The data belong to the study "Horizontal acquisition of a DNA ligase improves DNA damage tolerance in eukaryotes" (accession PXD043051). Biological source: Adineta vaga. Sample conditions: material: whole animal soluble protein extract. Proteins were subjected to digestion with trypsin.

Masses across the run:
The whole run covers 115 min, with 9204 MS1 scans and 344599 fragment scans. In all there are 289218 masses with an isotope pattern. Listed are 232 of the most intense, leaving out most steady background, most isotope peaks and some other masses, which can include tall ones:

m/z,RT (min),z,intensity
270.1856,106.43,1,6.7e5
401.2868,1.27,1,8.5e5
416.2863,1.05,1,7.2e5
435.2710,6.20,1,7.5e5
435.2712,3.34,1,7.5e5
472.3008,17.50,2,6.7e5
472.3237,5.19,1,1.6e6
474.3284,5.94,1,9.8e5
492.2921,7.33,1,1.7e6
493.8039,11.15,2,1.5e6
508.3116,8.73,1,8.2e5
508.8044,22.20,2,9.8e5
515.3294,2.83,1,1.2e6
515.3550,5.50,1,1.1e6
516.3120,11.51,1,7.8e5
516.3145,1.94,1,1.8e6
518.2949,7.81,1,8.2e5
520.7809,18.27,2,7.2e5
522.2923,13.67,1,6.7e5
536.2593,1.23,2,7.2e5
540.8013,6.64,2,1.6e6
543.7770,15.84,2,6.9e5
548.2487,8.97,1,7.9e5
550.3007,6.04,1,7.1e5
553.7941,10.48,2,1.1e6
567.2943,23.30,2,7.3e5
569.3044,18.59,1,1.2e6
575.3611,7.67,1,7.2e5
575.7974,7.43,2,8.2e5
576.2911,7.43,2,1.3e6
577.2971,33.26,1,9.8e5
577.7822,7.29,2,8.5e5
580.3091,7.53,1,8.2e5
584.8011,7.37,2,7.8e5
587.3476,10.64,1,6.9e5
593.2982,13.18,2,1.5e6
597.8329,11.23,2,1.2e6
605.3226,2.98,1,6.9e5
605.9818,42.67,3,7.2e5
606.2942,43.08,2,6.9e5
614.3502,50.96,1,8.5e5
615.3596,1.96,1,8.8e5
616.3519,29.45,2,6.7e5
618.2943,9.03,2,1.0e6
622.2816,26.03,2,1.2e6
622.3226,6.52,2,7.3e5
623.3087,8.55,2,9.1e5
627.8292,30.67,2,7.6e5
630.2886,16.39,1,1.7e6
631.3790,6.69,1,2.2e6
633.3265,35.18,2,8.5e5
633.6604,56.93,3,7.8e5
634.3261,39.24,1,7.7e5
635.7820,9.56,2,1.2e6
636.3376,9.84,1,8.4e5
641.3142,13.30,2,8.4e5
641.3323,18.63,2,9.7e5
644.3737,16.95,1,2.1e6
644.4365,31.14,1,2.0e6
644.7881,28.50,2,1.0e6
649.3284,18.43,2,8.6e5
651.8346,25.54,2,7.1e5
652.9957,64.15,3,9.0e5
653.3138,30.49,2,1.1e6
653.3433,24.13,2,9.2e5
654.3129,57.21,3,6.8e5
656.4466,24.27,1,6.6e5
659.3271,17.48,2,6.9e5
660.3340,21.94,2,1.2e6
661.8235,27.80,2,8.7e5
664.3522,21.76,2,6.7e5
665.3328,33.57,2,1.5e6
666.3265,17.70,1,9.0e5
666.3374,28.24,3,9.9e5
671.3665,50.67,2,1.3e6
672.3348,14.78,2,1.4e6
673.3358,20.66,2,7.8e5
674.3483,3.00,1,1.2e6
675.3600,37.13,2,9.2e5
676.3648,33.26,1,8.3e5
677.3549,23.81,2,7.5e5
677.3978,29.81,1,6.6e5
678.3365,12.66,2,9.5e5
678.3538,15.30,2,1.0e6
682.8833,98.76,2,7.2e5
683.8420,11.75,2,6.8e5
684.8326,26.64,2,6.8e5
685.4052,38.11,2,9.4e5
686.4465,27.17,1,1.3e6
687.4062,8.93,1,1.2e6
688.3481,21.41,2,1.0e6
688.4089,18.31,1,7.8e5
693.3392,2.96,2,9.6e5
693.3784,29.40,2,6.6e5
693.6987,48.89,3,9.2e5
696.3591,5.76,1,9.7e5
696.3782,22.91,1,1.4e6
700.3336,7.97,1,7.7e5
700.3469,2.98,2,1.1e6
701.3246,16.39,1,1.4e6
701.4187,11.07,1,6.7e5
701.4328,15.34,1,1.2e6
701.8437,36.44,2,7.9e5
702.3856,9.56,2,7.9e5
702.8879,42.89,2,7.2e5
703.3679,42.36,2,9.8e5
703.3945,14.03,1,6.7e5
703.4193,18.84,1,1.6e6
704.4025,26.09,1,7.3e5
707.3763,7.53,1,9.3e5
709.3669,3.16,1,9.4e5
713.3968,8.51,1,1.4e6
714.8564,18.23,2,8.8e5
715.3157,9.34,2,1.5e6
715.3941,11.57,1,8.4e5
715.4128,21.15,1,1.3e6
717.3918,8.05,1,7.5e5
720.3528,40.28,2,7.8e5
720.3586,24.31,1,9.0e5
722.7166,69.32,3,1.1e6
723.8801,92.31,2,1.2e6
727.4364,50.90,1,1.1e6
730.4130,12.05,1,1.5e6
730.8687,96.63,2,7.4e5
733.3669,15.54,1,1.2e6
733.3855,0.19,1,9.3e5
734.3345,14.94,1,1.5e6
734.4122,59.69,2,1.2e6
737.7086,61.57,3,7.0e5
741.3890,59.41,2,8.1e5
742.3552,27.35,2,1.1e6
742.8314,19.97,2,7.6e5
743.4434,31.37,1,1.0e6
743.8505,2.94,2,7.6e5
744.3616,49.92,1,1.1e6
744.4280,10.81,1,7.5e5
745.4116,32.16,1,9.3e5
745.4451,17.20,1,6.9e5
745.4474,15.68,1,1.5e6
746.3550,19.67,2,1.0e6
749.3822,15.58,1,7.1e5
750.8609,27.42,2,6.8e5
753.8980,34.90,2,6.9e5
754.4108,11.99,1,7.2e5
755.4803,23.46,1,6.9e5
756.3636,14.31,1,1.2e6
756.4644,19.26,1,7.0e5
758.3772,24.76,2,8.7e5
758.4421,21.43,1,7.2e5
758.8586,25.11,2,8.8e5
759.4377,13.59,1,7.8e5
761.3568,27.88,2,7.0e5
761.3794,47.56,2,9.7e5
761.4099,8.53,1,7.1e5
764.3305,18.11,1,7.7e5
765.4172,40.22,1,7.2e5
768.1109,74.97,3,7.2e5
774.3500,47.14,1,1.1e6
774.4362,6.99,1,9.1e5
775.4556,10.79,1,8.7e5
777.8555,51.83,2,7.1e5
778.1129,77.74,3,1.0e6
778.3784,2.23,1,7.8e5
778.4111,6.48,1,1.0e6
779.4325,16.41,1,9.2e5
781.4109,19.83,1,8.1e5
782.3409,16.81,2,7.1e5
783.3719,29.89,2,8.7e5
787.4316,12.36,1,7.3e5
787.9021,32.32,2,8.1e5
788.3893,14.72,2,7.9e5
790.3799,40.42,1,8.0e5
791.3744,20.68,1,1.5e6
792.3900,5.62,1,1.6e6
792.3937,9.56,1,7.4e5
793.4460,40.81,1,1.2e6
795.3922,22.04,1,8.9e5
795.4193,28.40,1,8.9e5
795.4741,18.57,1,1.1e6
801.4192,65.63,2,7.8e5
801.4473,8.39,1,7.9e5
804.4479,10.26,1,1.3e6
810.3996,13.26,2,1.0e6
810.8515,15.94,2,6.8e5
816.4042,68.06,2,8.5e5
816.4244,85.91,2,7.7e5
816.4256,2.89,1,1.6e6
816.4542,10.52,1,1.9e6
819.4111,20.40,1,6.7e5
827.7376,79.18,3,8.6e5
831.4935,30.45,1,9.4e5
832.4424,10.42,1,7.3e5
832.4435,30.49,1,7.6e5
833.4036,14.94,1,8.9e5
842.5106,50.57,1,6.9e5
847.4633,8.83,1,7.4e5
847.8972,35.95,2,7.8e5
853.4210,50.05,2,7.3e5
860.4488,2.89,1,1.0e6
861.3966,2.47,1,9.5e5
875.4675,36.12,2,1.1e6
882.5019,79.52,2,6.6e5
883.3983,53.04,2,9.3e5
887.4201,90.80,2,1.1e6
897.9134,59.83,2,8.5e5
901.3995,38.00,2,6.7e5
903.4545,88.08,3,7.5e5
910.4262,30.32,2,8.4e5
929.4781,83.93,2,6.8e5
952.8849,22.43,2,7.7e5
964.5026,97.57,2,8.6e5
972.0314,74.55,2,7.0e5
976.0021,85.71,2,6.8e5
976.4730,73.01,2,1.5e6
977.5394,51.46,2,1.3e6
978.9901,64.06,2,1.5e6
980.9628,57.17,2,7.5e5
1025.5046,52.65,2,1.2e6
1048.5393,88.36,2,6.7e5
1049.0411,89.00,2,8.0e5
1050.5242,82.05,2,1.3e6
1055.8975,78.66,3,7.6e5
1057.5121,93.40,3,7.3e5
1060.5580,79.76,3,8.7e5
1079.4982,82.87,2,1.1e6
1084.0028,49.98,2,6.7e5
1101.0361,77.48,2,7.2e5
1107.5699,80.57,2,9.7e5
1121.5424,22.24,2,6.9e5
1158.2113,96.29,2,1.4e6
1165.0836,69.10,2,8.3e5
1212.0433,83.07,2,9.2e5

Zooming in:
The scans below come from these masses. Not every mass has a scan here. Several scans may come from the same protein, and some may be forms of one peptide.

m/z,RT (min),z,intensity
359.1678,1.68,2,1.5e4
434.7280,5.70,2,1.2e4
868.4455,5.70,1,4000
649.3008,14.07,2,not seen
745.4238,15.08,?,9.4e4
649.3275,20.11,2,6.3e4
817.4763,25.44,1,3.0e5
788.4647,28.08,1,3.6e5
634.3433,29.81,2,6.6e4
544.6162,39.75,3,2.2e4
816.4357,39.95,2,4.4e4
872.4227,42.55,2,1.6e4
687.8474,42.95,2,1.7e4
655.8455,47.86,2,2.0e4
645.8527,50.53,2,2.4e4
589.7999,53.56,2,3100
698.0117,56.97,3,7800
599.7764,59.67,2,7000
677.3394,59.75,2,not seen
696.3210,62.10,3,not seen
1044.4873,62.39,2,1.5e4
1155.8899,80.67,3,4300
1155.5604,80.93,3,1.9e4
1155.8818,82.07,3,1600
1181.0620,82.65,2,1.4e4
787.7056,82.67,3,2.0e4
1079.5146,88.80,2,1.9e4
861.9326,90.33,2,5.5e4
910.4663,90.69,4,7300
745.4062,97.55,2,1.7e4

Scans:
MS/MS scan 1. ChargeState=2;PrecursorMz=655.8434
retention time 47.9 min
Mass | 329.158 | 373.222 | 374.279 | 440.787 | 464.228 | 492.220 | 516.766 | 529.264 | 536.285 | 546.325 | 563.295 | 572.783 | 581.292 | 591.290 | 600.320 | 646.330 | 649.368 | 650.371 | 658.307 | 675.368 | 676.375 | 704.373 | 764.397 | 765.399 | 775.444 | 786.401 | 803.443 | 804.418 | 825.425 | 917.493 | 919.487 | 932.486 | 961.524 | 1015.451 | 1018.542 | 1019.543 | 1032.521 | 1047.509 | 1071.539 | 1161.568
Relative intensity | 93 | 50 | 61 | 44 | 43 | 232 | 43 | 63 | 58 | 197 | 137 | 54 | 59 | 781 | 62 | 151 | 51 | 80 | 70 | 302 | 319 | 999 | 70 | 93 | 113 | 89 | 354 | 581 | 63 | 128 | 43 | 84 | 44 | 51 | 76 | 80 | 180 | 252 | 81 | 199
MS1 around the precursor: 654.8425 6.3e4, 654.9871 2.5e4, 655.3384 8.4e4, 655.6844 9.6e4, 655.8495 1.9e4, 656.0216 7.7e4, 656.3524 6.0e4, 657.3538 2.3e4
First choice: unidentified
Seems to contain ions of: RGDYVLVEDIEEGDKVK, 3+, precursor 655.34. Ions: 329.158 -> b3+; 374.279 -> y3+; 492.220 -> b4+; 546.325 -> y5+; 591.290 -> b5+; 675.368 -> y6+; 704.373 -> b6+; 803.443 -> b7+; 917.493 -> y8+; 932.486 -> b8+; 1032.521 -> y9+; 1047.509 -> b9+; 1161.568 -> y10+

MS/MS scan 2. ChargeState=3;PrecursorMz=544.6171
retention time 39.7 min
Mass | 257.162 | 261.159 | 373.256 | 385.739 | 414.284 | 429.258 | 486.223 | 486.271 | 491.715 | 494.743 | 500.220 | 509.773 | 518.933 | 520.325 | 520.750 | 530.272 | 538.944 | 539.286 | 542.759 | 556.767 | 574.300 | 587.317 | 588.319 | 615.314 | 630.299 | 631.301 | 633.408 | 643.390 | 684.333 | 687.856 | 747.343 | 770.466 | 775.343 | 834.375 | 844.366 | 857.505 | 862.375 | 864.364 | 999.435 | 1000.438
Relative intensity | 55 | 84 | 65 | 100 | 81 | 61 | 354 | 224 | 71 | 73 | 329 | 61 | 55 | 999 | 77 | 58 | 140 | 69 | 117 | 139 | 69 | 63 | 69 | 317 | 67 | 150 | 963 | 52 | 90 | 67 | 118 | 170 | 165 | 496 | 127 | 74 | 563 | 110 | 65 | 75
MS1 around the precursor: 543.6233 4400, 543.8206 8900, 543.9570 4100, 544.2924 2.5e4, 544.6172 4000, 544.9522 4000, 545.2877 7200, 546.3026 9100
First choice: TRLDEC(+57.02)SHLFVVR
How sure: 99%
Marked peaks: 257.162 -> y2-NH3+; 261.159 -> LF internal; 373.256 -> y3+; 385.739 -> y6++; 429.258 -> y7++; 486.271 -> b4+; 491.715 -> b8-NH3++; 500.220 -> b8++; 520.325 -> y4+; 538.944 -> parent-NH3+++; 556.767 -> b9++; 587.317 -> a5+; 615.314 -> b5+; 630.299 -> b10++; 631.301 -> y10++; 633.408 -> y5+; 687.856 -> y11++; 747.343 -> a6+; 770.466 -> y6+; 775.343 -> b6+; 834.375 -> a7+; 844.366 -> b7-H2O+; 857.505 -> y7+; 862.375 -> b7+; 999.435 -> b8+; 1000.438 -> b8+ isotope

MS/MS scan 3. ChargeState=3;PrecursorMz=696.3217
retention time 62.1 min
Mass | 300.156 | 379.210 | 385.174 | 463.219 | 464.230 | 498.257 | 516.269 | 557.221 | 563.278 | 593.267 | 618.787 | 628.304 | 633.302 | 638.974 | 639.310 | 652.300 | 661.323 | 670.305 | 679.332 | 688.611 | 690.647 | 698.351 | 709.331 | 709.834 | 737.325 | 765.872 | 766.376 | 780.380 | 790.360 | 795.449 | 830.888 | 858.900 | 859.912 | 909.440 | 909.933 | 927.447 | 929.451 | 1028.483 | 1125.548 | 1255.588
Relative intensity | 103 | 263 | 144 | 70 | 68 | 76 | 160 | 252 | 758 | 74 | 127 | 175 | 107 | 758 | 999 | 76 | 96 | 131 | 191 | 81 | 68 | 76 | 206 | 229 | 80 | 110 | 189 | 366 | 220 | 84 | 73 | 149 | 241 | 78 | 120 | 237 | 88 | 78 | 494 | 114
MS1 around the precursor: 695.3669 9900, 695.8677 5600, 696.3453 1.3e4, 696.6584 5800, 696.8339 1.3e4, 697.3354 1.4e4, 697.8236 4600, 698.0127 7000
First choice: GDPTGEIYEPTFTYHGFR
How sure: 99%
Marked peaks: 300.156 -> GEI internal; 379.210 -> y3+; 385.174 -> PTGE internal; 463.219 -> GEIY internal; 464.230 -> y7++; 498.257 -> y4-H2O+; 516.269 -> y4+; 557.221 -> b6+; 563.278 -> y9++; 638.974 -> y16+++; 639.310 -> y16+++ isotope; 652.300 -> b7-H2O+; 661.323 -> PTGEIY internal; 670.305 -> b7+; 679.332 -> y5+; 690.647 -> parent-NH3+++; 709.331 -> y11++; 709.834 -> y11++ isotope; 765.872 -> y12++; 766.376 -> y12++ isotope; 780.380 -> y6+; 858.900 -> y14++; 927.447 -> y7+; 1125.548 -> y9+

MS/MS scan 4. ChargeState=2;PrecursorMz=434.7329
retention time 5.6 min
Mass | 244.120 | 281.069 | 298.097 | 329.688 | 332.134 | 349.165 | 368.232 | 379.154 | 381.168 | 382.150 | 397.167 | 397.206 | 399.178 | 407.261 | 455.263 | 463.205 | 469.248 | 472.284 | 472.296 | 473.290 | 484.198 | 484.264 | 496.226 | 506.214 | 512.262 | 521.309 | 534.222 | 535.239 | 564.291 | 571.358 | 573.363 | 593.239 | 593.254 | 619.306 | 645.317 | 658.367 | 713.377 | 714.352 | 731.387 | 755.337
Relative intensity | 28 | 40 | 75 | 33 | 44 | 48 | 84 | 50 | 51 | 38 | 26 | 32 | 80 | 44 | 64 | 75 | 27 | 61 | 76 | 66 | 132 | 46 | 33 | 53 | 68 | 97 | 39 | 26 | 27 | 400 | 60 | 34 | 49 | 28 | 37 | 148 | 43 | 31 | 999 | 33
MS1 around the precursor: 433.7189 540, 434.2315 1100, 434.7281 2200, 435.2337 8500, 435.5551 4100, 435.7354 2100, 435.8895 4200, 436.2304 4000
First choice: HC(+57.02)VSPLR
How sure: 90%
Marked peaks: 298.097 -> b2+; 368.232 -> y3-NH3+; 379.154 -> b3-H2O+; 397.167 -> b3+; 455.263 -> y4-NH3+; 472.284 -> y4+; 484.198 -> b4+; 571.358 -> y5+; 713.377 -> y6-H2O+; 714.352 -> y6-NH3+; 731.387 -> y6+

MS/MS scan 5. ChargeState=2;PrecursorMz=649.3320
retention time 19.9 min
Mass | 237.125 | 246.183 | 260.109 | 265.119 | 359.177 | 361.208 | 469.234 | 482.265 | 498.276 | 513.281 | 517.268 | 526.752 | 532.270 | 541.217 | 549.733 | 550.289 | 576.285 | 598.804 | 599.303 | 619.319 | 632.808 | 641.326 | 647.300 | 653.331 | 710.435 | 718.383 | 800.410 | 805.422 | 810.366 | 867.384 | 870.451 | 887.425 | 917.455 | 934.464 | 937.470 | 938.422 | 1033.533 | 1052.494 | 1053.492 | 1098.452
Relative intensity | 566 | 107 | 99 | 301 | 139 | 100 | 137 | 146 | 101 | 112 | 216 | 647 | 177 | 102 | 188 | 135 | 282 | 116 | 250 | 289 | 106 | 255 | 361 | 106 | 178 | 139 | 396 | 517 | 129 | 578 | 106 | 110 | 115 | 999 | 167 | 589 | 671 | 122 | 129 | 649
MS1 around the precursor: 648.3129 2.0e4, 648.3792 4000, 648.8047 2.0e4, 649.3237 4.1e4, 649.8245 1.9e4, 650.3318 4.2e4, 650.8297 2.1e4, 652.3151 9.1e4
First choice: TYVESVHTAYK
How sure: 90%
Marked peaks: 237.125 -> a2+; 265.119 -> b2+; 482.265 -> y4+; 517.268 -> y9++; 598.804 -> y10++; 619.319 -> y5+; 718.383 -> y6+; 805.422 -> y7+; 917.455 -> b8+; 934.464 -> y8+; 1033.533 -> y9+
Likely also present: VVC(+57.02)AGYDNGDVK, 2+, precursor 648.80. Ions: 246.183 -> y2+; 359.177 -> b3+; 361.208 -> y3+; 532.270 -> y5+; 647.300 -> y6+; 810.366 -> y7+; 867.384 -> y8+; 938.422 -> y9+; 1098.452 -> y10+

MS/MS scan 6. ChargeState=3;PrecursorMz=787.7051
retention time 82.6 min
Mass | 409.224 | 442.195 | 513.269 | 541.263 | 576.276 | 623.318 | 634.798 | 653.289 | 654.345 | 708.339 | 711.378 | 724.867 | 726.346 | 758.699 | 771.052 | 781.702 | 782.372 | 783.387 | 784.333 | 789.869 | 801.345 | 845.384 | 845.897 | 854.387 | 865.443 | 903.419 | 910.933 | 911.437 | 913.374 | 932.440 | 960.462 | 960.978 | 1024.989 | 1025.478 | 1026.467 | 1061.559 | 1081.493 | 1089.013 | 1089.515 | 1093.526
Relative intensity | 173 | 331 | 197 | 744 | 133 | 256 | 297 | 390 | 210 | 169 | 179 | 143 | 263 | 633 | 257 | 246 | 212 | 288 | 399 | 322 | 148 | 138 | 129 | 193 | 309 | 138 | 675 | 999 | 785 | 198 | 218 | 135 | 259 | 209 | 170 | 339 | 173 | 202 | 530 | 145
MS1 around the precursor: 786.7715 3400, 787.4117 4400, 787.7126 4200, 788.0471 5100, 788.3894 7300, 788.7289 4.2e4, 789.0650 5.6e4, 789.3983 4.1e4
First choice: SPQEVLEYFNKLEMEDYAR
How sure: 99%
Marked peaks: 409.224 -> y3+; 442.195 -> b4+; 513.269 -> a5+; 541.263 -> b5+; 634.798 -> y10++; 653.289 -> y5+; 654.345 -> b6+; 708.339 -> y11++; 724.867 -> b12++; 726.346 -> y17+++; 758.699 -> y18+++; 781.702 -> parent-H2O+++; 783.387 -> b7+; 784.333 -> y6+; 789.869 -> y12++; 845.384 -> y13-H2O++; 854.387 -> y13++; 910.933 -> y14++; 911.437 -> y14++ isotope; 913.374 -> y7+; 960.462 -> y15++; 1024.989 -> y16++; 1026.467 -> y8+; 1089.013 -> y17++; 1093.526 -> b9+

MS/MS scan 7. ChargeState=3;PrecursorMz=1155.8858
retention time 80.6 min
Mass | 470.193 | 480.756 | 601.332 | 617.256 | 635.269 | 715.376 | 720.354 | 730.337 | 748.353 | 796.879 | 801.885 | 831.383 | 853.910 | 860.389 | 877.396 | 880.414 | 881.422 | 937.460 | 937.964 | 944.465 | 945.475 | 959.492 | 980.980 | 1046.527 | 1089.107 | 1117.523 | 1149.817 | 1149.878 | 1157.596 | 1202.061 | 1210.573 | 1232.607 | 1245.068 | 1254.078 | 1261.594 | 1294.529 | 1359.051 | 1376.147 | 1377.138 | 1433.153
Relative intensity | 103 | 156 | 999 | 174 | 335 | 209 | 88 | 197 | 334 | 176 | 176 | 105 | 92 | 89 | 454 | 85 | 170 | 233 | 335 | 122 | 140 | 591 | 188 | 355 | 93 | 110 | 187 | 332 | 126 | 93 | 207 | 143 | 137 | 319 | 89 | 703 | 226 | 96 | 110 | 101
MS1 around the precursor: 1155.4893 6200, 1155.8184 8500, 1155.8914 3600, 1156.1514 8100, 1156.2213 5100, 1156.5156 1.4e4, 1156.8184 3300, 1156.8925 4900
First choice: KVDADGSGSITSNELQSALSN(+0.98)GTWSPFNPETVR
How sure: 80%
Could also be: something unlisted 20%
Marked peaks: 601.332 -> y5+; 715.376 -> y6+; 730.337 -> b8+; 796.879 -> y14++; 801.885 -> b16++; 880.414 -> y16-NH3++; 937.460 -> b19++; 937.964 -> b19++ isotope; 959.492 -> y8+; 980.980 -> b20++; 1046.527 -> y9+; 1117.523 -> b23++; 1149.878 -> parent-H2O+++; 1202.061 -> b24-NH3++; 1210.573 -> b24++; 1232.607 -> y10+; 1245.068 -> b25-H2O++; 1254.078 -> b25++; 1376.147 -> b27++; 1433.153 -> b28++

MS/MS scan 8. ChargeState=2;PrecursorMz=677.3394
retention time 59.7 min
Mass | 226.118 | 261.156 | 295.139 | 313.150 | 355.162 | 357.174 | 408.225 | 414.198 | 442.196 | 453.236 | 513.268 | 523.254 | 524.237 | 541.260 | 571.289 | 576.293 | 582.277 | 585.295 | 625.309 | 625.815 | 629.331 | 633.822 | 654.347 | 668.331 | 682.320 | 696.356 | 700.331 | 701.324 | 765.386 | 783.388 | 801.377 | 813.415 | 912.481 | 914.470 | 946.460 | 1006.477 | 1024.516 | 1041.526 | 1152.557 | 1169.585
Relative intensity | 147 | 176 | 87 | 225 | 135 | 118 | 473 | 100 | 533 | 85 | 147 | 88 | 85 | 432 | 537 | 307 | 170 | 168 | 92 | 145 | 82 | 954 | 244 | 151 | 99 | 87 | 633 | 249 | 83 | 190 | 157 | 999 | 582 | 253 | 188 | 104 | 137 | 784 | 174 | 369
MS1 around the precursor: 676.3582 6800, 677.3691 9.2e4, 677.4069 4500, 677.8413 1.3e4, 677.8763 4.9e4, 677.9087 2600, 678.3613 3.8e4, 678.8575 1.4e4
Compared with scan 6, this peptide measures about 1007.43 Da lighter. The peaks in common include scan 6's b4+, b5+, b6+ and b7+. Moved by the same mass, divided by the ion's charge: that scan's y17++ to 585.295 (y9++ here).
First choice: SPQEVLEYFNK
How sure: 99%
Marked peaks: 226.118 -> PQ internal; 261.156 -> y2+; 295.139 -> b3-H2O+; 313.150 -> b3+; 355.162 -> PQE internal; 357.174 -> QEV internal; 408.225 -> y3+; 414.198 -> a4+; 442.196 -> b4+; 513.268 -> a5+; 523.254 -> b5-H2O+; 524.237 -> b5-NH3+; 541.260 -> b5+; 571.289 -> y4+; 576.293 -> y9-H2O++; 585.295 -> y9++; 625.309 -> y10-NH3++; 633.822 -> y10++; 654.347 -> b6+; 668.331 -> parent-H2O++; 682.320 -> y5-H2O+; 696.356 -> PQEVLE internal; 700.331 -> y5+; 765.386 -> b7-H2O+; 783.388 -> b7+; 813.415 -> y6+; 912.481 -> y7+; 946.460 -> b8+; 1041.526 -> y8+; 1152.557 -> y9-NH3+; 1169.585 -> y9+

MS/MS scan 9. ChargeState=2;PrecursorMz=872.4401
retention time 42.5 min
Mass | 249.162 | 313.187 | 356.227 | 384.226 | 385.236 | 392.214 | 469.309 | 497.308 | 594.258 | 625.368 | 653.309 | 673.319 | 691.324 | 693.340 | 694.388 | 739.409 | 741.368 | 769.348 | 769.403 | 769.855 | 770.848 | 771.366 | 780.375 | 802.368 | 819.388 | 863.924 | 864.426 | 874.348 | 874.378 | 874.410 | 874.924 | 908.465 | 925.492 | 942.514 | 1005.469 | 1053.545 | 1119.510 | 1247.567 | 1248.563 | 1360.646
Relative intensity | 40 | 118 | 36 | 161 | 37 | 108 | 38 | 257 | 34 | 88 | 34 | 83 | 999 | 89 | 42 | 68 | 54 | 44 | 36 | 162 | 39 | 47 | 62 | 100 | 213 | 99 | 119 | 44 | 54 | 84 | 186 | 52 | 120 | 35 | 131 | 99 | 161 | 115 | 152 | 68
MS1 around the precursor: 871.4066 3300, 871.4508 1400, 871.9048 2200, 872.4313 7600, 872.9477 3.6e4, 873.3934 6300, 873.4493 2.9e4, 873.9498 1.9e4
First choice: LAQALQNWQPSDSSAK
How sure: 99%
Marked peaks: 313.187 -> b3+; 356.227 -> a4+; 384.226 -> b4+; 392.214 -> y4+; 497.308 -> b5+; 625.368 -> b6+; 673.319 -> y7-H2O+; 691.324 -> y7+; 739.409 -> b7+; 771.366 -> y14-H2O++; 780.375 -> y14++; 802.368 -> y8-NH3+; 819.388 -> y8+; 863.924 -> parent-NH3++; 864.426 -> parent-NH3++ isotope; 908.465 -> b8-NH3+; 925.492 -> b8+; 1005.469 -> y9+; 1053.545 -> b9+; 1119.510 -> y10+; 1247.567 -> y11+; 1248.563 -> y11+ isotope; 1360.646 -> y12+

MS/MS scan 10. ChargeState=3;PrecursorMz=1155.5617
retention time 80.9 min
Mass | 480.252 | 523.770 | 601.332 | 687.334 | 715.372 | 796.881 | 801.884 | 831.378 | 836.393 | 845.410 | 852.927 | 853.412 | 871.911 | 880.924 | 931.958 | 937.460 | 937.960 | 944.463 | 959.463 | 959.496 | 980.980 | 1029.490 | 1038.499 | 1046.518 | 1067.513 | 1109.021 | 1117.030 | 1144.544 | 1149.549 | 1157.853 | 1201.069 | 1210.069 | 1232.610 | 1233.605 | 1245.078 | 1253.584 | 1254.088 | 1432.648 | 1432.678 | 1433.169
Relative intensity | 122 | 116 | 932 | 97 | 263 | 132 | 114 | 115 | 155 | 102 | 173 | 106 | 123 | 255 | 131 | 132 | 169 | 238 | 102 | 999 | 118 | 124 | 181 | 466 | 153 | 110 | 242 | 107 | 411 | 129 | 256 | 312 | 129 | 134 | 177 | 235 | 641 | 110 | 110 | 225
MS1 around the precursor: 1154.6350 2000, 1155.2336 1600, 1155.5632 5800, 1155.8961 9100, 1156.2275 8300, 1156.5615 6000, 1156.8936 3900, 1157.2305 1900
First choice: KVDADGSGSITSNELQSALSNGTWSPFNPETVR
How sure: 90%
Marked peaks: 480.252 -> y8++; 523.770 -> y9++; 601.332 -> y5+; 687.334 -> y12-NH3++; 715.372 -> y6+; 801.884 -> b16++; 836.393 -> b17-H2O++; 845.410 -> b17++; 852.927 -> y15++; 871.911 -> b18-H2O++; 880.924 -> b18++; 931.958 -> y17++; 937.460 -> b19++; 937.960 -> b19++ isotope; 959.496 -> y8+; 980.980 -> b20++; 1029.490 -> y9-NH3+; 1046.518 -> y9+; 1117.030 -> b23++; 1149.549 -> parent-H2O+++; 1201.069 -> b24-H2O++; 1210.069 -> b24++; 1232.610 -> y10+; 1233.605 -> y10+ isotope; 1245.078 -> b25-NH3++; 1253.584 -> b25++; 1254.088 -> b25++ isotope; 1432.678 -> b28++; 1433.169 -> b28++ isotope

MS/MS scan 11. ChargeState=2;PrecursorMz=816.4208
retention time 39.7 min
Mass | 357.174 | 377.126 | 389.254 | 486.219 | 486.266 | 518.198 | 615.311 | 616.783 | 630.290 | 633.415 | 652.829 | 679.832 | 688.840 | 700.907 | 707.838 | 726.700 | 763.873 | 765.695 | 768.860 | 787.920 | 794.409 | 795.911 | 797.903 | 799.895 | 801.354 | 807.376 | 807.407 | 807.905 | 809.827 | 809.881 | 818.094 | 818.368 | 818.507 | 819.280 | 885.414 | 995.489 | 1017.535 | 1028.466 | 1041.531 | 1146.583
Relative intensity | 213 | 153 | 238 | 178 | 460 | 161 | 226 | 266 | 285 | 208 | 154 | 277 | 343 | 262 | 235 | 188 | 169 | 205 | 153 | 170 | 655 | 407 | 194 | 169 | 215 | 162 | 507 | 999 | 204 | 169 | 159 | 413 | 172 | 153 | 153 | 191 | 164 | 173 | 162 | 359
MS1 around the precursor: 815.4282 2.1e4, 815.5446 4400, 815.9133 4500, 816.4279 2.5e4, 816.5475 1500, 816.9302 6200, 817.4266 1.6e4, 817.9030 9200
Same neutral mass as scan 2, in a different charge state and at about the same time. Recurring here: scan 2's b4+, b5+, b10++ and y5+.
First choice: TRLDEC(+57.02)SHLFVVR
How sure: 90%
Marked peaks: 486.266 -> b4+; 615.311 -> b5+; 630.290 -> b10++; 633.415 -> y5+; 679.832 -> b11++; 807.407 -> parent-H2O++; 807.905 -> parent-NH3++; 1017.535 -> y8+; 1146.583 -> y9+

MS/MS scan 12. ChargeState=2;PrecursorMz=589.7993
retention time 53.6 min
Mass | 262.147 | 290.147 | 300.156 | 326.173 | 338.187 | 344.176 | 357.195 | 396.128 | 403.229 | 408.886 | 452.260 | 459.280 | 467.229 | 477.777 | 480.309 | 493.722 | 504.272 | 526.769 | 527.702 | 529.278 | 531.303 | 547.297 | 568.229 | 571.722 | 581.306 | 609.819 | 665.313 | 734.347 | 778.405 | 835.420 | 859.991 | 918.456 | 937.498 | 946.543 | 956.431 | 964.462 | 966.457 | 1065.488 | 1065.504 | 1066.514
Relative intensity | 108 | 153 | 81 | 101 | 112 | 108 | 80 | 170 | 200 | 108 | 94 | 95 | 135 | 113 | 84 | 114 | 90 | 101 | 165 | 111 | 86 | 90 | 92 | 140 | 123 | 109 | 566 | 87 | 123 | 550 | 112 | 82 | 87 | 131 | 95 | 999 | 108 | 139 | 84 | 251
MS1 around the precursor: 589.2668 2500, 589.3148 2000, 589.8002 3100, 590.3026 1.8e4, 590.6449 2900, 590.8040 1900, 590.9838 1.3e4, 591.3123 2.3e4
First choice: LTEGLMMIDR
How sure: 99%
Marked peaks: 290.147 -> y2+; 300.156 -> EGL internal; 326.173 -> b3-H2O+; 344.176 -> b3+; 403.229 -> y3+; 665.313 -> y5+; 778.405 -> y6+; 835.420 -> y7+; 964.462 -> y8+; 1065.504 -> y9+

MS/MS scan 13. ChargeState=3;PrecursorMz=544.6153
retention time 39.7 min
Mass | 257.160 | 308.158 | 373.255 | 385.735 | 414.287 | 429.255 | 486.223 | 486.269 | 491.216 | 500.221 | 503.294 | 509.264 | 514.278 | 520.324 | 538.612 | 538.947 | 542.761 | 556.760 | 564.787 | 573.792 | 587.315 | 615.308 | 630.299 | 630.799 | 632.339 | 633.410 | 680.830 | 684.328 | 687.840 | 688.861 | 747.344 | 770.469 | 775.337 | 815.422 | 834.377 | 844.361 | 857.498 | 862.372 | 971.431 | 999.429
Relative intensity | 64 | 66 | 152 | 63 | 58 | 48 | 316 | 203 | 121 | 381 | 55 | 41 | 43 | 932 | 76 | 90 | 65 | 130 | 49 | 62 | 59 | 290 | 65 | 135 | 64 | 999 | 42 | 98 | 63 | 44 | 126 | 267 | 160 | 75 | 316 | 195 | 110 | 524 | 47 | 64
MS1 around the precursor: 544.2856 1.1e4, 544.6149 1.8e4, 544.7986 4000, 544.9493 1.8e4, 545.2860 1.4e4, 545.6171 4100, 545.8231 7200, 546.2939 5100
Same neutral mass as scan 11, at another charge and at about the same time. The peaks in common include scan 11's b4+, b5+, b10++ and y5+.
First choice: TRLDEC(+57.02)SHLFVVR
How sure: 99%
Marked peaks: 257.160 -> y2-NH3+; 308.158 -> b5++; 373.255 -> y3+; 385.735 -> y6++; 429.255 -> y7++; 486.269 -> b4+; 491.216 -> b8-H2O++; 500.221 -> b8++; 503.294 -> y4-NH3+; 509.264 -> y8++; 520.324 -> y4+; 538.612 -> parent-H2O+++; 538.947 -> parent-NH3+++; 556.760 -> b9++; 564.787 -> y9-H2O++; 573.792 -> y9++; 587.315 -> a5+; 615.308 -> b5+; 630.299 -> b10++; 633.410 -> y5+; 687.840 -> y11++; 747.344 -> a6+; 770.469 -> y6+; 775.337 -> b6+; 834.377 -> a7+; 844.361 -> b7-H2O+; 857.498 -> y7+; 862.372 -> b7+; 971.431 -> a8+; 999.429 -> b8+

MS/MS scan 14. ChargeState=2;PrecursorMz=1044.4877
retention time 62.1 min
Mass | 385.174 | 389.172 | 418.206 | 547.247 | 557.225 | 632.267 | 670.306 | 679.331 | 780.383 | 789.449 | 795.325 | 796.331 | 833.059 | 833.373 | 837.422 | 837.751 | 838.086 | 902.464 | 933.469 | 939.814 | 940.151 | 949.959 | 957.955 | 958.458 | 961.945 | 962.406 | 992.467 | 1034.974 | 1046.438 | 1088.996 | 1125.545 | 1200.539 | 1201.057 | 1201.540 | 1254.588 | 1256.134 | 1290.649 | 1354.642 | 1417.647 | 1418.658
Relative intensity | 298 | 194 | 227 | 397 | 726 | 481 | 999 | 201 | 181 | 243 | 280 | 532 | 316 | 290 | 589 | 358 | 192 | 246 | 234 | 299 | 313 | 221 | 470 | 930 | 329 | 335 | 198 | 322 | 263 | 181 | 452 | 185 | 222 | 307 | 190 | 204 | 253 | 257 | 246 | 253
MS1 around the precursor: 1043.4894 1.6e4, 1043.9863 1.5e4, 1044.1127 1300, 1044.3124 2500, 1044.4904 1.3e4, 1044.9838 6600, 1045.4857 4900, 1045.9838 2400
First choice: GDPTGEIYEPTFTYHGFR selected as M+1
How sure: 90%
Marked peaks: 385.174 -> PTGE internal; 557.225 -> b6+; 670.306 -> b7+; 679.331 -> y5+; 780.383 -> y6+; 833.373 -> b8+; 957.955 -> y16++; 958.458 -> y16++ isotope; 962.406 -> b9+; 1034.974 -> parent-H2O++; 1125.545 -> y9+; 1254.588 -> y10+; 1417.647 -> y11+; 1418.658 -> y11+ isotope

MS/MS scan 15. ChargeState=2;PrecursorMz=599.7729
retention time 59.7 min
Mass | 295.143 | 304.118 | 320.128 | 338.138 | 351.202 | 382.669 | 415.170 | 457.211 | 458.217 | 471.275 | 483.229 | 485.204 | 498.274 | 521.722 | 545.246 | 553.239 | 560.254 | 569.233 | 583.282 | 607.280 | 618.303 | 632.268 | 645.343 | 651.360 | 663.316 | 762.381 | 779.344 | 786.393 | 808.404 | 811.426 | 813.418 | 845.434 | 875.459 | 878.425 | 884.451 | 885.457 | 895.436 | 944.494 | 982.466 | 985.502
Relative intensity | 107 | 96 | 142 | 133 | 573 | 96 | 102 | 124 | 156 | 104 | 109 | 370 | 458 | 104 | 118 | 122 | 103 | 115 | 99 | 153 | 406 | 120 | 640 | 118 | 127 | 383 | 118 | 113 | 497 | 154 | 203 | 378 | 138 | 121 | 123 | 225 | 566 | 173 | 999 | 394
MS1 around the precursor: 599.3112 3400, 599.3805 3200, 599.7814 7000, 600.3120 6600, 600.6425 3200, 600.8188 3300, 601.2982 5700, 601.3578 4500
First choice: SESSYFFFGK
How sure: 98%
Marked peaks: 295.143 -> FF internal; 304.118 -> b3+; 338.138 -> SSY internal; 351.202 -> y3+; 483.229 -> y8-NH3++; 485.204 -> SSYF internal; 498.274 -> y4+; 645.343 -> y5+; 808.404 -> y6+; 878.425 -> y7-NH3+; 895.436 -> y7+; 982.466 -> y8+

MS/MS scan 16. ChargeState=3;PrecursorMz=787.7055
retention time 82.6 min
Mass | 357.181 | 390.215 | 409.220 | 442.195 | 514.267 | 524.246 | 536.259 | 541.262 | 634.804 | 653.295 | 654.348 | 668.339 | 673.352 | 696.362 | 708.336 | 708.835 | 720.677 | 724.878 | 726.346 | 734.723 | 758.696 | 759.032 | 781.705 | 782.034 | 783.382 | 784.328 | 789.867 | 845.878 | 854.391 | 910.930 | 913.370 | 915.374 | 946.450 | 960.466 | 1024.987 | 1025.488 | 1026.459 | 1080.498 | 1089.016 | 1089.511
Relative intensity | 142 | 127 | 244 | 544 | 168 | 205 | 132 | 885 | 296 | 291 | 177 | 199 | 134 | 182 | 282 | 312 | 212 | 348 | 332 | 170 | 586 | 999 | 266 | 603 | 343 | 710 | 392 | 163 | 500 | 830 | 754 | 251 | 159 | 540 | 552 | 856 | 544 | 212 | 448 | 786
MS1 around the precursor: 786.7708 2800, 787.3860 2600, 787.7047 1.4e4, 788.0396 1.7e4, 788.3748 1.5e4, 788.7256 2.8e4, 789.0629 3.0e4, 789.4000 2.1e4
Same precursor as scan 6 and at about the same time. The peaks in common include that scan's y12++, y13++, y14++, y15++, y16++, y17++, y17+++ and y18+++.
First choice: SPQEVLEYFNKLEMEDYAR
How sure: 99%
Marked peaks: 390.215 -> FNK internal; 409.220 -> y3+; 442.195 -> b4+; 524.246 -> y4+; 541.262 -> b5+; 634.804 -> y10++; 653.295 -> y5+; 654.348 -> b6+; 668.339 -> b11++; 696.362 -> PQEVLE internal; 708.336 -> y11++; 708.835 -> y11++ isotope; 724.878 -> b12++; 726.346 -> y17+++; 758.696 -> y18+++; 759.032 -> y18+++ isotope; 781.705 -> parent-H2O+++; 782.034 -> parent-NH3+++; 783.382 -> b7+; 784.328 -> y6+; 789.867 -> y12++; 845.878 -> y13-NH3++; 854.391 -> y13++; 910.930 -> y14++; 913.370 -> y7+; 946.450 -> b8+; 960.466 -> y15++; 1024.987 -> y16++; 1025.488 -> y16++ isotope; 1026.459 -> y8+; 1080.498 -> y17-NH3++; 1089.016 -> y17++; 1089.511 -> y17++ isotope

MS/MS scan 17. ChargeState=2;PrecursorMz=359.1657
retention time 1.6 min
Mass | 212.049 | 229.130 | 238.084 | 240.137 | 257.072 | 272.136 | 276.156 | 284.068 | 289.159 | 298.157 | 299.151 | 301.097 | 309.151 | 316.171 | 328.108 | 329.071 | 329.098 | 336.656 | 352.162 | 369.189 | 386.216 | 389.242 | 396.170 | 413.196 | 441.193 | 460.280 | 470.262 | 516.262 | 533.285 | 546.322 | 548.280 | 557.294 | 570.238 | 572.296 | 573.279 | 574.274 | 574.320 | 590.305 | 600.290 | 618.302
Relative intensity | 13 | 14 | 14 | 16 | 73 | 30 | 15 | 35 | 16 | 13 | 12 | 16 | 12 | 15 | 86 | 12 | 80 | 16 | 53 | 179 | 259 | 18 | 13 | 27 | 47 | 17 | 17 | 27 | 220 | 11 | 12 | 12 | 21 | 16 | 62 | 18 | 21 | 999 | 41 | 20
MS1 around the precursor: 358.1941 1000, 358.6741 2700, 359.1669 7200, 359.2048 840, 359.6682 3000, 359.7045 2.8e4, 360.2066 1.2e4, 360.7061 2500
First choice: unidentified

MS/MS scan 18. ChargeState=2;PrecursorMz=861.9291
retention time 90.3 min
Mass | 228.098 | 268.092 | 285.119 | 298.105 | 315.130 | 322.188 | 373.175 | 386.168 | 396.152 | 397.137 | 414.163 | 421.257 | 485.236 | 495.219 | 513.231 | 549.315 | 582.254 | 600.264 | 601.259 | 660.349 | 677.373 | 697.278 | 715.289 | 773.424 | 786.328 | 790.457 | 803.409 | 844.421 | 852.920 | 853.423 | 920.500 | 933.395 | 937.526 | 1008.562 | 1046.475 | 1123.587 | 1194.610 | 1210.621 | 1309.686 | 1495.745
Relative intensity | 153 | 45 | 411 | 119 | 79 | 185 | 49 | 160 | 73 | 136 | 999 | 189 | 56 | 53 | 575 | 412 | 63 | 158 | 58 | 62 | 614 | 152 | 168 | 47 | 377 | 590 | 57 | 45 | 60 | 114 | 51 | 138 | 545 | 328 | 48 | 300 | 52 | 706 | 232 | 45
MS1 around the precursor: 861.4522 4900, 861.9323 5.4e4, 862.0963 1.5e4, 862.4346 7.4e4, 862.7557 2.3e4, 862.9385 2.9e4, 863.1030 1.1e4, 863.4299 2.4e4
First choice: (+42.01)-GQGEVSDAFLQQVFR
How sure: 99%
Marked peaks: 228.098 -> b2+; 268.092 -> b3-NH3+; 285.119 -> b3+; 315.130 -> QGE internal; 322.188 -> y2+; 373.175 -> GEVS internal; 386.168 -> a4+; 396.152 -> b4-H2O+; 397.137 -> b4-NH3+; 414.163 -> b4+; 421.257 -> y3+; 485.236 -> a5+; 495.219 -> b5-H2O+; 513.231 -> b5+; 549.315 -> y4+; 582.254 -> b6-H2O+; 600.264 -> b6+; 660.349 -> y5-NH3+; 677.373 -> y5+; 697.278 -> b7-H2O+; 715.289 -> b7+; 773.424 -> y6-NH3+; 786.328 -> b8+; 790.457 -> y6+; 803.409 -> y14-H2O++; 852.920 -> parent-H2O++; 853.423 -> parent-H2O++ isotope; 920.500 -> y7-NH3+; 933.395 -> b9+; 937.526 -> y7+; 1008.562 -> y8+; 1046.475 -> b10+; 1123.587 -> y9+; 1210.621 -> y10+; 1309.686 -> y11+; 1495.745 -> y13+

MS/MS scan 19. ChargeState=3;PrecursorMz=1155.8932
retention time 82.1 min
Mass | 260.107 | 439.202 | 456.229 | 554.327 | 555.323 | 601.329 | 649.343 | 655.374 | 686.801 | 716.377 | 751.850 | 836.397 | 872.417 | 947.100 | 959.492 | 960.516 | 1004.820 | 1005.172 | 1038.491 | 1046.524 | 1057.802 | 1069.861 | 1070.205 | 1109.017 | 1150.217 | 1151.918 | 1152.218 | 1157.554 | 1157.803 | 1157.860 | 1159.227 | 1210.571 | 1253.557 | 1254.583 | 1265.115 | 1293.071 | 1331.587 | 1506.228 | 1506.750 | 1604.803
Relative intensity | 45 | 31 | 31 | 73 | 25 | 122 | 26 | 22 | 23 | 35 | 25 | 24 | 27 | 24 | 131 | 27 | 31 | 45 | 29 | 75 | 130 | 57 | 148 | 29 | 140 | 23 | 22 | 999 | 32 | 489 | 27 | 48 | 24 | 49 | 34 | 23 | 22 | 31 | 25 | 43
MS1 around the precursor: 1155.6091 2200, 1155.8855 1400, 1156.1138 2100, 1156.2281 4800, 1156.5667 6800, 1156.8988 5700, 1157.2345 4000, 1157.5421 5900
First choice: KVDADGSGSITSNELQSALSN(+0.98)GTWSPFNPETVR
How sure: 25%
Could also be: KVDADGSGSITSNELQSALSNGTWSPFNPETVR selected as M+1 10%; KVDADGSGSITSN(+0.98)ELQSALSNGTWSPFNPETVR 5%; something unlisted 60%
Marked peaks (top candidate): 601.329 -> y5+; 836.397 -> b17-H2O++; 959.492 -> y8+; 1038.491 -> b21++; 1046.524 -> y9+; 1109.017 -> b23-NH3++; 1150.217 -> parent-NH3+++; 1210.571 -> b24++

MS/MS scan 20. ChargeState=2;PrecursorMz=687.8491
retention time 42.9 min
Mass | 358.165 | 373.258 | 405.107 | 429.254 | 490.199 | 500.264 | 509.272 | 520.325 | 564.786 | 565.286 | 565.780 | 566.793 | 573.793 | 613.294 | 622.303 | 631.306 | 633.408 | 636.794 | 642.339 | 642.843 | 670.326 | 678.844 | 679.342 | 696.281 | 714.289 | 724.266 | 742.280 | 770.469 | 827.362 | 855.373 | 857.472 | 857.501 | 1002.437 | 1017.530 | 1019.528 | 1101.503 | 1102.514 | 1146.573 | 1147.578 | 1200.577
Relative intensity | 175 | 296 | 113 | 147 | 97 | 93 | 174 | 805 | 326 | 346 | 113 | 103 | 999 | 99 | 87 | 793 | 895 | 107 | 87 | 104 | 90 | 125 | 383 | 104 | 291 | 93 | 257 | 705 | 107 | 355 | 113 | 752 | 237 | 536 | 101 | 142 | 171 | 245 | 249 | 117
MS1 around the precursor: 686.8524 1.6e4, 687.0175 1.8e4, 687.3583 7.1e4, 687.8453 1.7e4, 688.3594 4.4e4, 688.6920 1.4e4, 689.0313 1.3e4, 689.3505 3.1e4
Against scan 13, the neutral mass is about 257.14 Da lighter. Recurring here: scan 13's y3+, y4+, y5+, y6+, y7+, y7++, y8++ and y9++. Shifted by that mass: scan 13's b5+ to 358.165 (b3+ here), b8+ to 742.280 (b6+ here).
First choice: LDEC(+57.02)SHLFVVR
How sure: 99%
Marked peaks: 358.165 -> b3+; 373.258 -> y3+; 405.107 -> DEC(+57.02) internal; 429.254 -> y7++; 500.264 -> y8-H2O++; 509.272 -> y8++; 520.325 -> y4+; 564.786 -> y9-H2O++; 565.286 -> y9-NH3++; 573.793 -> y9++; 622.303 -> y10-H2O++; 631.306 -> y10++; 633.408 -> y5+; 678.844 -> parent-H2O++; 679.342 -> parent-NH3++; 714.289 -> a6+; 724.266 -> b6-H2O+; 742.280 -> b6+; 770.469 -> y6+; 855.373 -> b7+; 857.501 -> y7+; 1002.437 -> b8+; 1017.530 -> y8+; 1101.503 -> b9+; 1102.514 -> b9+ isotope; 1146.573 -> y9+; 1147.578 -> y9+ isotope; 1200.577 -> b10+

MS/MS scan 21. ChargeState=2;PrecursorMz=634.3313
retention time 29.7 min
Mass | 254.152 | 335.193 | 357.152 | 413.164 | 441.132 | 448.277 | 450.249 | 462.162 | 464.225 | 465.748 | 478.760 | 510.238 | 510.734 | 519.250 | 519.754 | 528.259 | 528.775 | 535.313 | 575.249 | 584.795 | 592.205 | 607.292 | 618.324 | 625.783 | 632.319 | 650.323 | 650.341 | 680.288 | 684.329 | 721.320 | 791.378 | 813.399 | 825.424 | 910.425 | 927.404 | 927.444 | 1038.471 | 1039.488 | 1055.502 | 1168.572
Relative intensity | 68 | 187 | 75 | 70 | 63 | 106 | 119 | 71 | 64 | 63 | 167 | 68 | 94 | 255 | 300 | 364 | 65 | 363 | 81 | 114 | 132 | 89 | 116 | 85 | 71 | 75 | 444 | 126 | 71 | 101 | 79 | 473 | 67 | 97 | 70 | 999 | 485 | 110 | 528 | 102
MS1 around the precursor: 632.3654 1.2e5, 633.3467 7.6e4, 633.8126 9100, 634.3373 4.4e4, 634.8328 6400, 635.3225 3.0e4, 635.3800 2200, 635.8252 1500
First choice: VLQNYDSISTK
How sure: 99%
Marked peaks: 335.193 -> y3+; 448.277 -> y4+; 464.225 -> y8++; 519.250 -> y9-H2O++; 519.754 -> y9-H2O++ isotope; 528.259 -> y9++; 535.313 -> y5+; 584.795 -> y10++; 618.324 -> b5+; 632.319 -> y6-H2O+; 650.341 -> y6+; 813.399 -> y7+; 910.425 -> y8-NH3+; 927.444 -> y8+; 1038.471 -> y9-NH3+; 1055.502 -> y9+

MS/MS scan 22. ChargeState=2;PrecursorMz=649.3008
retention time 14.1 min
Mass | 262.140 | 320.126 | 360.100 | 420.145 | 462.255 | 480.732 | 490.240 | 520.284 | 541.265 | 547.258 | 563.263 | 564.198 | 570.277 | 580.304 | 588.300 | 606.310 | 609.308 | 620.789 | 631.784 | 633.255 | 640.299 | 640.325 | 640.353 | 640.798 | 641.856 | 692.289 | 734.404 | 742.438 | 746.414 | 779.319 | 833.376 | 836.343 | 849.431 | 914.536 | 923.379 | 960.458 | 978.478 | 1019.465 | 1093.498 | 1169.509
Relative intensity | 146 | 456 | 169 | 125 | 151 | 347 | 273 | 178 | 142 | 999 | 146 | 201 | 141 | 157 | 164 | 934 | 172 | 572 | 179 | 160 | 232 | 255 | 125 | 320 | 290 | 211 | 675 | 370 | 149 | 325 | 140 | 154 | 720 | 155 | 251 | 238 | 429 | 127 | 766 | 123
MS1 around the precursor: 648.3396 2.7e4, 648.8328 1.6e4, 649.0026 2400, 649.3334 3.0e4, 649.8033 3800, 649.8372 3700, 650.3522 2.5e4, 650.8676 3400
First choice: GFDEDKSGSIDK
How sure: 99%
Marked peaks: 262.140 -> y2+; 320.126 -> b3+; 462.255 -> y4+; 480.732 -> y9-H2O++; 547.258 -> y10++; 564.198 -> b5+; 588.300 -> y6-H2O+; 606.310 -> y6+; 620.789 -> y11++; 640.299 -> parent-H2O++; 640.798 -> parent-NH3++; 692.289 -> b6+; 734.404 -> y7+; 779.319 -> b7+; 836.343 -> b8+; 849.431 -> y8+; 923.379 -> b9+; 960.458 -> y9-H2O+; 978.478 -> y9+; 1093.498 -> y10+

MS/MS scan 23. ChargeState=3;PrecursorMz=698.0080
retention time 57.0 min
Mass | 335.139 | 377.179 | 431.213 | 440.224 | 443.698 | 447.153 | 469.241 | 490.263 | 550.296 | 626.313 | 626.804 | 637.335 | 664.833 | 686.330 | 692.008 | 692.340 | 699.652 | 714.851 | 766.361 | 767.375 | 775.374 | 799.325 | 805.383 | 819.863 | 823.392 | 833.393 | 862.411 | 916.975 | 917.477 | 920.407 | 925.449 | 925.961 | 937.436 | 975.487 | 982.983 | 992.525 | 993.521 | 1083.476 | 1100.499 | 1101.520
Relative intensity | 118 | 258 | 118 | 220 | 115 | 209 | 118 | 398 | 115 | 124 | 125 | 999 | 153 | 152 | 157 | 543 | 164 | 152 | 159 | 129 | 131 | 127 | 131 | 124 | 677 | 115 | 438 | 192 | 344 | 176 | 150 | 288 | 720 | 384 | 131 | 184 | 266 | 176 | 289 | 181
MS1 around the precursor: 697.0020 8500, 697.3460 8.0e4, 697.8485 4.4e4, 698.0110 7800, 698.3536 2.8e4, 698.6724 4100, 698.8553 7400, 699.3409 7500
First choice: unknown

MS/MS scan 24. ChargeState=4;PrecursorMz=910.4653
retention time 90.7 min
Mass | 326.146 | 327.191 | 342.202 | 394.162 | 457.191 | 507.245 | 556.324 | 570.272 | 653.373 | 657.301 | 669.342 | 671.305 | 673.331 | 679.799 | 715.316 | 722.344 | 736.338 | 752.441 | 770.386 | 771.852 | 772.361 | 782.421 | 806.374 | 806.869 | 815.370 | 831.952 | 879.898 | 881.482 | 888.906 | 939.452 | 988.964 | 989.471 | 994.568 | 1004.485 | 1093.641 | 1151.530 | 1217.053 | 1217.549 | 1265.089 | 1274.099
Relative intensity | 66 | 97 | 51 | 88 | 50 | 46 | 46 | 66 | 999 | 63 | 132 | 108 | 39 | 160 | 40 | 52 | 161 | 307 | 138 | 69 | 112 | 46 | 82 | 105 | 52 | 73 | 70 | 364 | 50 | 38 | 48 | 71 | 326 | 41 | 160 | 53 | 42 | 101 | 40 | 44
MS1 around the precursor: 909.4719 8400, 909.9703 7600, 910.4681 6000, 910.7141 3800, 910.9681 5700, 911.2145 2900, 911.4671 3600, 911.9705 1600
First choice: no reliable match

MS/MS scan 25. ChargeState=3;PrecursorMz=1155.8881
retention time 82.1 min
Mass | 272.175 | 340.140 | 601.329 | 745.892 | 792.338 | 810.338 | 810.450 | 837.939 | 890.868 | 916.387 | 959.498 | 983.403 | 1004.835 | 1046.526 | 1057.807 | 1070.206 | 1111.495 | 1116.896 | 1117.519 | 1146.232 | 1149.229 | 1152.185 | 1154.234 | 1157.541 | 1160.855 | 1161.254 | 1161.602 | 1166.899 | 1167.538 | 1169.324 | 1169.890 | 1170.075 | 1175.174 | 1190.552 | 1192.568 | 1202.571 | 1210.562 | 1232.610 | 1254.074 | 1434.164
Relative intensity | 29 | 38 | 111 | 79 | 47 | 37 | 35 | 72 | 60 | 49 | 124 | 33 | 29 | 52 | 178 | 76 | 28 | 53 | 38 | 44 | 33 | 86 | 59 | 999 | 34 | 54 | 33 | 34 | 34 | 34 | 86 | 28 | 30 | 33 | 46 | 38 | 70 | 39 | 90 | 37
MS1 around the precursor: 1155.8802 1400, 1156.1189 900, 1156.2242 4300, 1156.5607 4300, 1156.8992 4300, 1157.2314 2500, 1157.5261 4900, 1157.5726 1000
First choice: KVDADGSGSITSNELQSALSN(+0.98)GTWSPFNPETVR
How sure: 30%
Could also be: KVDADGSGSITSN(+0.98)ELQSALSNGTWSPFNPETVR 20%; something unlisted 50%
Positional isomers that this scan does not fully resolve.
Marked peaks (top candidate): 601.329 -> y5+; 959.498 -> y8+; 1046.526 -> y9+; 1117.519 -> b23++; 1210.562 -> b24++; 1232.610 -> y10+; 1254.074 -> b25++

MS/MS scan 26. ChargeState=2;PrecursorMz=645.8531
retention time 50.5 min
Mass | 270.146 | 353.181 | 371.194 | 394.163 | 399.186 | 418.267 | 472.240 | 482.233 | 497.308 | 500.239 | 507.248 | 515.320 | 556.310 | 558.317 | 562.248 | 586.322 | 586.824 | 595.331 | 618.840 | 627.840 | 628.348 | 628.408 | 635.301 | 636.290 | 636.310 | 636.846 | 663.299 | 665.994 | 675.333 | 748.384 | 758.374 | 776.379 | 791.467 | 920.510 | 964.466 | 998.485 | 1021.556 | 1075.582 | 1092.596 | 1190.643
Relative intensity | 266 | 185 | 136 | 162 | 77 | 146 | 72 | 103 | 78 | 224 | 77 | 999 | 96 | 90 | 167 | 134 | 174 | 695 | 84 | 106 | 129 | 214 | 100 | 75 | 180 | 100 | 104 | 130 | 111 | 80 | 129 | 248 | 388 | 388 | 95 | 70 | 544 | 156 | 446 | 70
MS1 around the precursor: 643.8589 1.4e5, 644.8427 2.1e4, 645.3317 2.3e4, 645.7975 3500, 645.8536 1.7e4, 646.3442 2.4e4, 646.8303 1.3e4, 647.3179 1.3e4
First choice: TPATEYLPSLAK
How sure: 99%
Marked peaks: 270.146 -> b3+; 353.181 -> b4-H2O+; 371.194 -> b4+; 394.163 -> TEY internal; 399.186 -> PATE internal; 418.267 -> y4+; 472.240 -> a5+; 497.308 -> y5-H2O+; 500.239 -> b5+; 507.248 -> TEYL internal; 515.320 -> y5+; 586.322 -> y11-H2O++; 586.824 -> y11-H2O++ isotope; 595.331 -> y11++; 628.408 -> y6+; 635.301 -> a6+; 636.846 -> parent-H2O++; 663.299 -> b6+; 675.333 -> PATEYL internal; 758.374 -> b7-H2O+; 776.379 -> b7+; 791.467 -> y7+; 920.510 -> y8+; 1021.556 -> y9+; 1075.582 -> y10-NH3+; 1092.596 -> y10+

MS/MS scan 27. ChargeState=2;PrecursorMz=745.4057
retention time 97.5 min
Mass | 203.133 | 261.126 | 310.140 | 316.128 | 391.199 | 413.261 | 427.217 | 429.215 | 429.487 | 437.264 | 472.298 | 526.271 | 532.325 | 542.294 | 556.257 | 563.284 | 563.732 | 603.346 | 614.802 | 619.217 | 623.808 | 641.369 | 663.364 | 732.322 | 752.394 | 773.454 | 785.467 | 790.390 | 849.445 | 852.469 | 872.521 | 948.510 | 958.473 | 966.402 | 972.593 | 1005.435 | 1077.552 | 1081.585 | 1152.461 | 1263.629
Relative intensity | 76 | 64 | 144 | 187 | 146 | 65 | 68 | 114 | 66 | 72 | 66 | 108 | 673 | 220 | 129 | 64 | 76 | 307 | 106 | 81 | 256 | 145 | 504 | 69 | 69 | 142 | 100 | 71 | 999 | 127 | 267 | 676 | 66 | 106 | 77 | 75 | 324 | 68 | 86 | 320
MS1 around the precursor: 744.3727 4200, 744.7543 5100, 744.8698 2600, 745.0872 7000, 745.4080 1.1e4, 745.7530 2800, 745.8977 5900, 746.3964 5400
First choice: LLWEVWMPFVR(+14.02)
How sure: 85%
Could also be: something unlisted 15%
Marked peaks: 316.128 -> WE internal; 413.261 -> b3+; 429.215 -> LWE internal; 532.325 -> y4+; 542.294 -> b4+; 623.808 -> y9-NH3++; 641.369 -> b5+; 663.364 -> y5+; 849.445 -> y6+; 948.510 -> y7+; 958.473 -> b7+; 1077.552 -> y8+; 1263.629 -> y9+

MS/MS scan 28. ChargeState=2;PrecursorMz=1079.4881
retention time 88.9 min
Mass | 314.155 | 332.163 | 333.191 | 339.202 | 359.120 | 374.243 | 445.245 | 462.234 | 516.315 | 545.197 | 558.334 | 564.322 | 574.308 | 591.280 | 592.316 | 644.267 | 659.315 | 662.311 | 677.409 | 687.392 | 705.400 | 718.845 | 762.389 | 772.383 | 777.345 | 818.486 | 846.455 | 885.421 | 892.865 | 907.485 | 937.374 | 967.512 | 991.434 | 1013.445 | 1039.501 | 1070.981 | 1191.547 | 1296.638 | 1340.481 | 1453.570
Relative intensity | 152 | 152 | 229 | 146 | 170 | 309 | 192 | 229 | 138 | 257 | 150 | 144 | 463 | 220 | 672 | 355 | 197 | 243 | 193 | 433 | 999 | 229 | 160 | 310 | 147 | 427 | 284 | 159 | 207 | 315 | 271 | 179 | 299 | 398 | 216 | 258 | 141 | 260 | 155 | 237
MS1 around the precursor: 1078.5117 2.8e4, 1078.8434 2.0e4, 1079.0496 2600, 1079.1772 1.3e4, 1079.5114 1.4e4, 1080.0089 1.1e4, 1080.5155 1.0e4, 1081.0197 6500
First choice: not identified

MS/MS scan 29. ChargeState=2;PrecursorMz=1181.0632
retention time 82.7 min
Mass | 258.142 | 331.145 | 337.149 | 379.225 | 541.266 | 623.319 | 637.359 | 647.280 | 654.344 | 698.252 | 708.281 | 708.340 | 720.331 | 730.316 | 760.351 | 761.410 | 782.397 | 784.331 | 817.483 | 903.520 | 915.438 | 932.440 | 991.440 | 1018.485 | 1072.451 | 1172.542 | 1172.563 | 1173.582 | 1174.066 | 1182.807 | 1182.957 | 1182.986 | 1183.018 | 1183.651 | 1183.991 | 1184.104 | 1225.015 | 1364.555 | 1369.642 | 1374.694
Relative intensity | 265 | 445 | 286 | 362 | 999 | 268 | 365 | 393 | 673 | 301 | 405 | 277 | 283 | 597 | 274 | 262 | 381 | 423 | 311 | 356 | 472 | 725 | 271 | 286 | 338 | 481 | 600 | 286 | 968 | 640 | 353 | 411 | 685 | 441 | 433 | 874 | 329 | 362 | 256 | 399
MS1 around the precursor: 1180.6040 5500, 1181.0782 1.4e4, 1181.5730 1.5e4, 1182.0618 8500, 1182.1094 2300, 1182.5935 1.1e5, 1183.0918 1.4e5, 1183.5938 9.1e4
Same neutral mass as scan 16, at another charge and at about the same time. Shared peaks include that scan's b5+, b6+, y6+ and y11++.
First choice: SPQEVLEYFNKLEMEDYAR
How sure: 60%
Could also be: something unlisted 40%
Marked peaks: 541.266 -> b5+; 654.344 -> b6+; 708.340 -> y11++; 784.331 -> y6+; 1172.542 -> parent-NH3++

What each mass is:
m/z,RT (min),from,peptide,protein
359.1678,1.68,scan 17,no label,-
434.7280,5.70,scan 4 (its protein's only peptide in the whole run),HC(+57.02)VSPLR,SCP domain-containing protein (A0A814C9E6) (rests on one peptide)
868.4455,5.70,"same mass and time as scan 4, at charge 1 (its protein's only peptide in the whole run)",HC(+57.02)VSPLR,SCP domain-containing protein (A0A814C9E6) (rests on one peptide)
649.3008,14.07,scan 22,GFDEDKSGSIDK,EF-hand domain-containing protein (A0A815JY82)
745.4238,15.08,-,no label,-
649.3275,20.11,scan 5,TYVESVHTAYK,alpha-L-rhamnosidase (A0A814NEV4)
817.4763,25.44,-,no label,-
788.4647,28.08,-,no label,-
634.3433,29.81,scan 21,VLQNYDSISTK,G-patch domain-containing protein (A0A813N9T1)
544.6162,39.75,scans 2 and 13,TRLDEC(+57.02)SHLFVVR,Ribosome assembly factor mrt4 (A0A815U0Z9)
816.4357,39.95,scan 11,TRLDEC(+57.02)SHLFVVR,Ribosome assembly factor mrt4 (A0A815U0Z9)
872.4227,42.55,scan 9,LAQALQNWQPSDSSAK,G-patch domain-containing protein (A0A813N9T1)
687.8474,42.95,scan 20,LDEC(+57.02)SHLFVVR,Ribosome assembly factor mrt4 (A0A815U0Z9)
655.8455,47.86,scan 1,no label,-
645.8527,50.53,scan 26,TPATEYLPSLAK,Ribosome assembly factor mrt4 (A0A815U0Z9)
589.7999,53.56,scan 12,LTEGLMMIDR,G-patch domain-containing protein (A0A813N9T1)
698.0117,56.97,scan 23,no label,-
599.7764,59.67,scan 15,SESSYFFFGK,Ribosome assembly factor mrt4 (A0A815U0Z9)
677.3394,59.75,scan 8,SPQEVLEYFNK,Ribosome assembly factor mrt4 (A0A815U0Z9)
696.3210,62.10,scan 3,GDPTGEIYEPTFTYHGFR,alpha-L-rhamnosidase (A0A814NEV4)
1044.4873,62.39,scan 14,GDPTGEIYEPTFTYHGFR selected as M+1,alpha-L-rhamnosidase (A0A814NEV4)
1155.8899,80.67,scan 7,KVDADGSGSITSNELQSALSN(+0.98)GTWSPFNPETVR (uncertain),"a variant or close relative of EF-hand domain-containing protein (A0A815JY82), if the peptide is right"
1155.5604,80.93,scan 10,KVDADGSGSITSNELQSALSNGTWSPFNPETVR,a variant or close relative of EF-hand domain-containing protein (A0A815JY82)
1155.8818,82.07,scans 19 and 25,KVDADGSGSITSNELQSALSN(+0.98)GTWSPFNPETVR (only a guess),"a variant or close relative of EF-hand domain-containing protein (A0A815JY82), if the peptide is right"
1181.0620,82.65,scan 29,SPQEVLEYFNKLEMEDYAR (uncertain),"Ribosome assembly factor mrt4 (A0A815U0Z9), if the peptide is right"
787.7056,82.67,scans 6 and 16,SPQEVLEYFNKLEMEDYAR,Ribosome assembly factor mrt4 (A0A815U0Z9)
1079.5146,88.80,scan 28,no label,-
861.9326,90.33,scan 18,(+42.01)-GQGEVSDAFLQQVFR,EF-hand domain-containing protein (A0A815JY82)
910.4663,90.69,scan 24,no label,-
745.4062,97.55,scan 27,LLWEVWMPFVR(+14.02),G-patch domain-containing protein (A0A813N9T1)

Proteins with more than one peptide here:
- Scans 2, 6, 8, 11, 13, 15, 16, 20 and 26: 6 peptides of Ribosome assembly factor mrt4 (EDS130_LOCUS43265, A0A815U0Z9, Adineta ricciae). These scans cover residues 37-49, 68-77, 88-99 and 116-134 of its 259 residues. Scan 29 may belong here too.
- Scans 3, 5 and 14: 2 peptides of alpha-L-rhamnosidase (EDS130_LOCUS19484, A0A814NEV4, Adineta ricciae). These scans cover residues 461-478 and 632-642 of its 969 residues.
- Scans 9, 12, 21 and 27: 4 peptides of G-patch domain-containing protein (EDS130_LOCUS1310, A0A813N9T1, Adineta ricciae). These scans cover residues 347-357, 538-548, 632-647 and 762-771 of its 878 residues.
- Scans 10, 18 and 22: 3 peptides of EF-hand domain-containing protein (EDS130_LOCUS35208, A0A815JY82, Adineta ricciae) or of its close relatives. Scans 7, 19 and 25 may belong here too.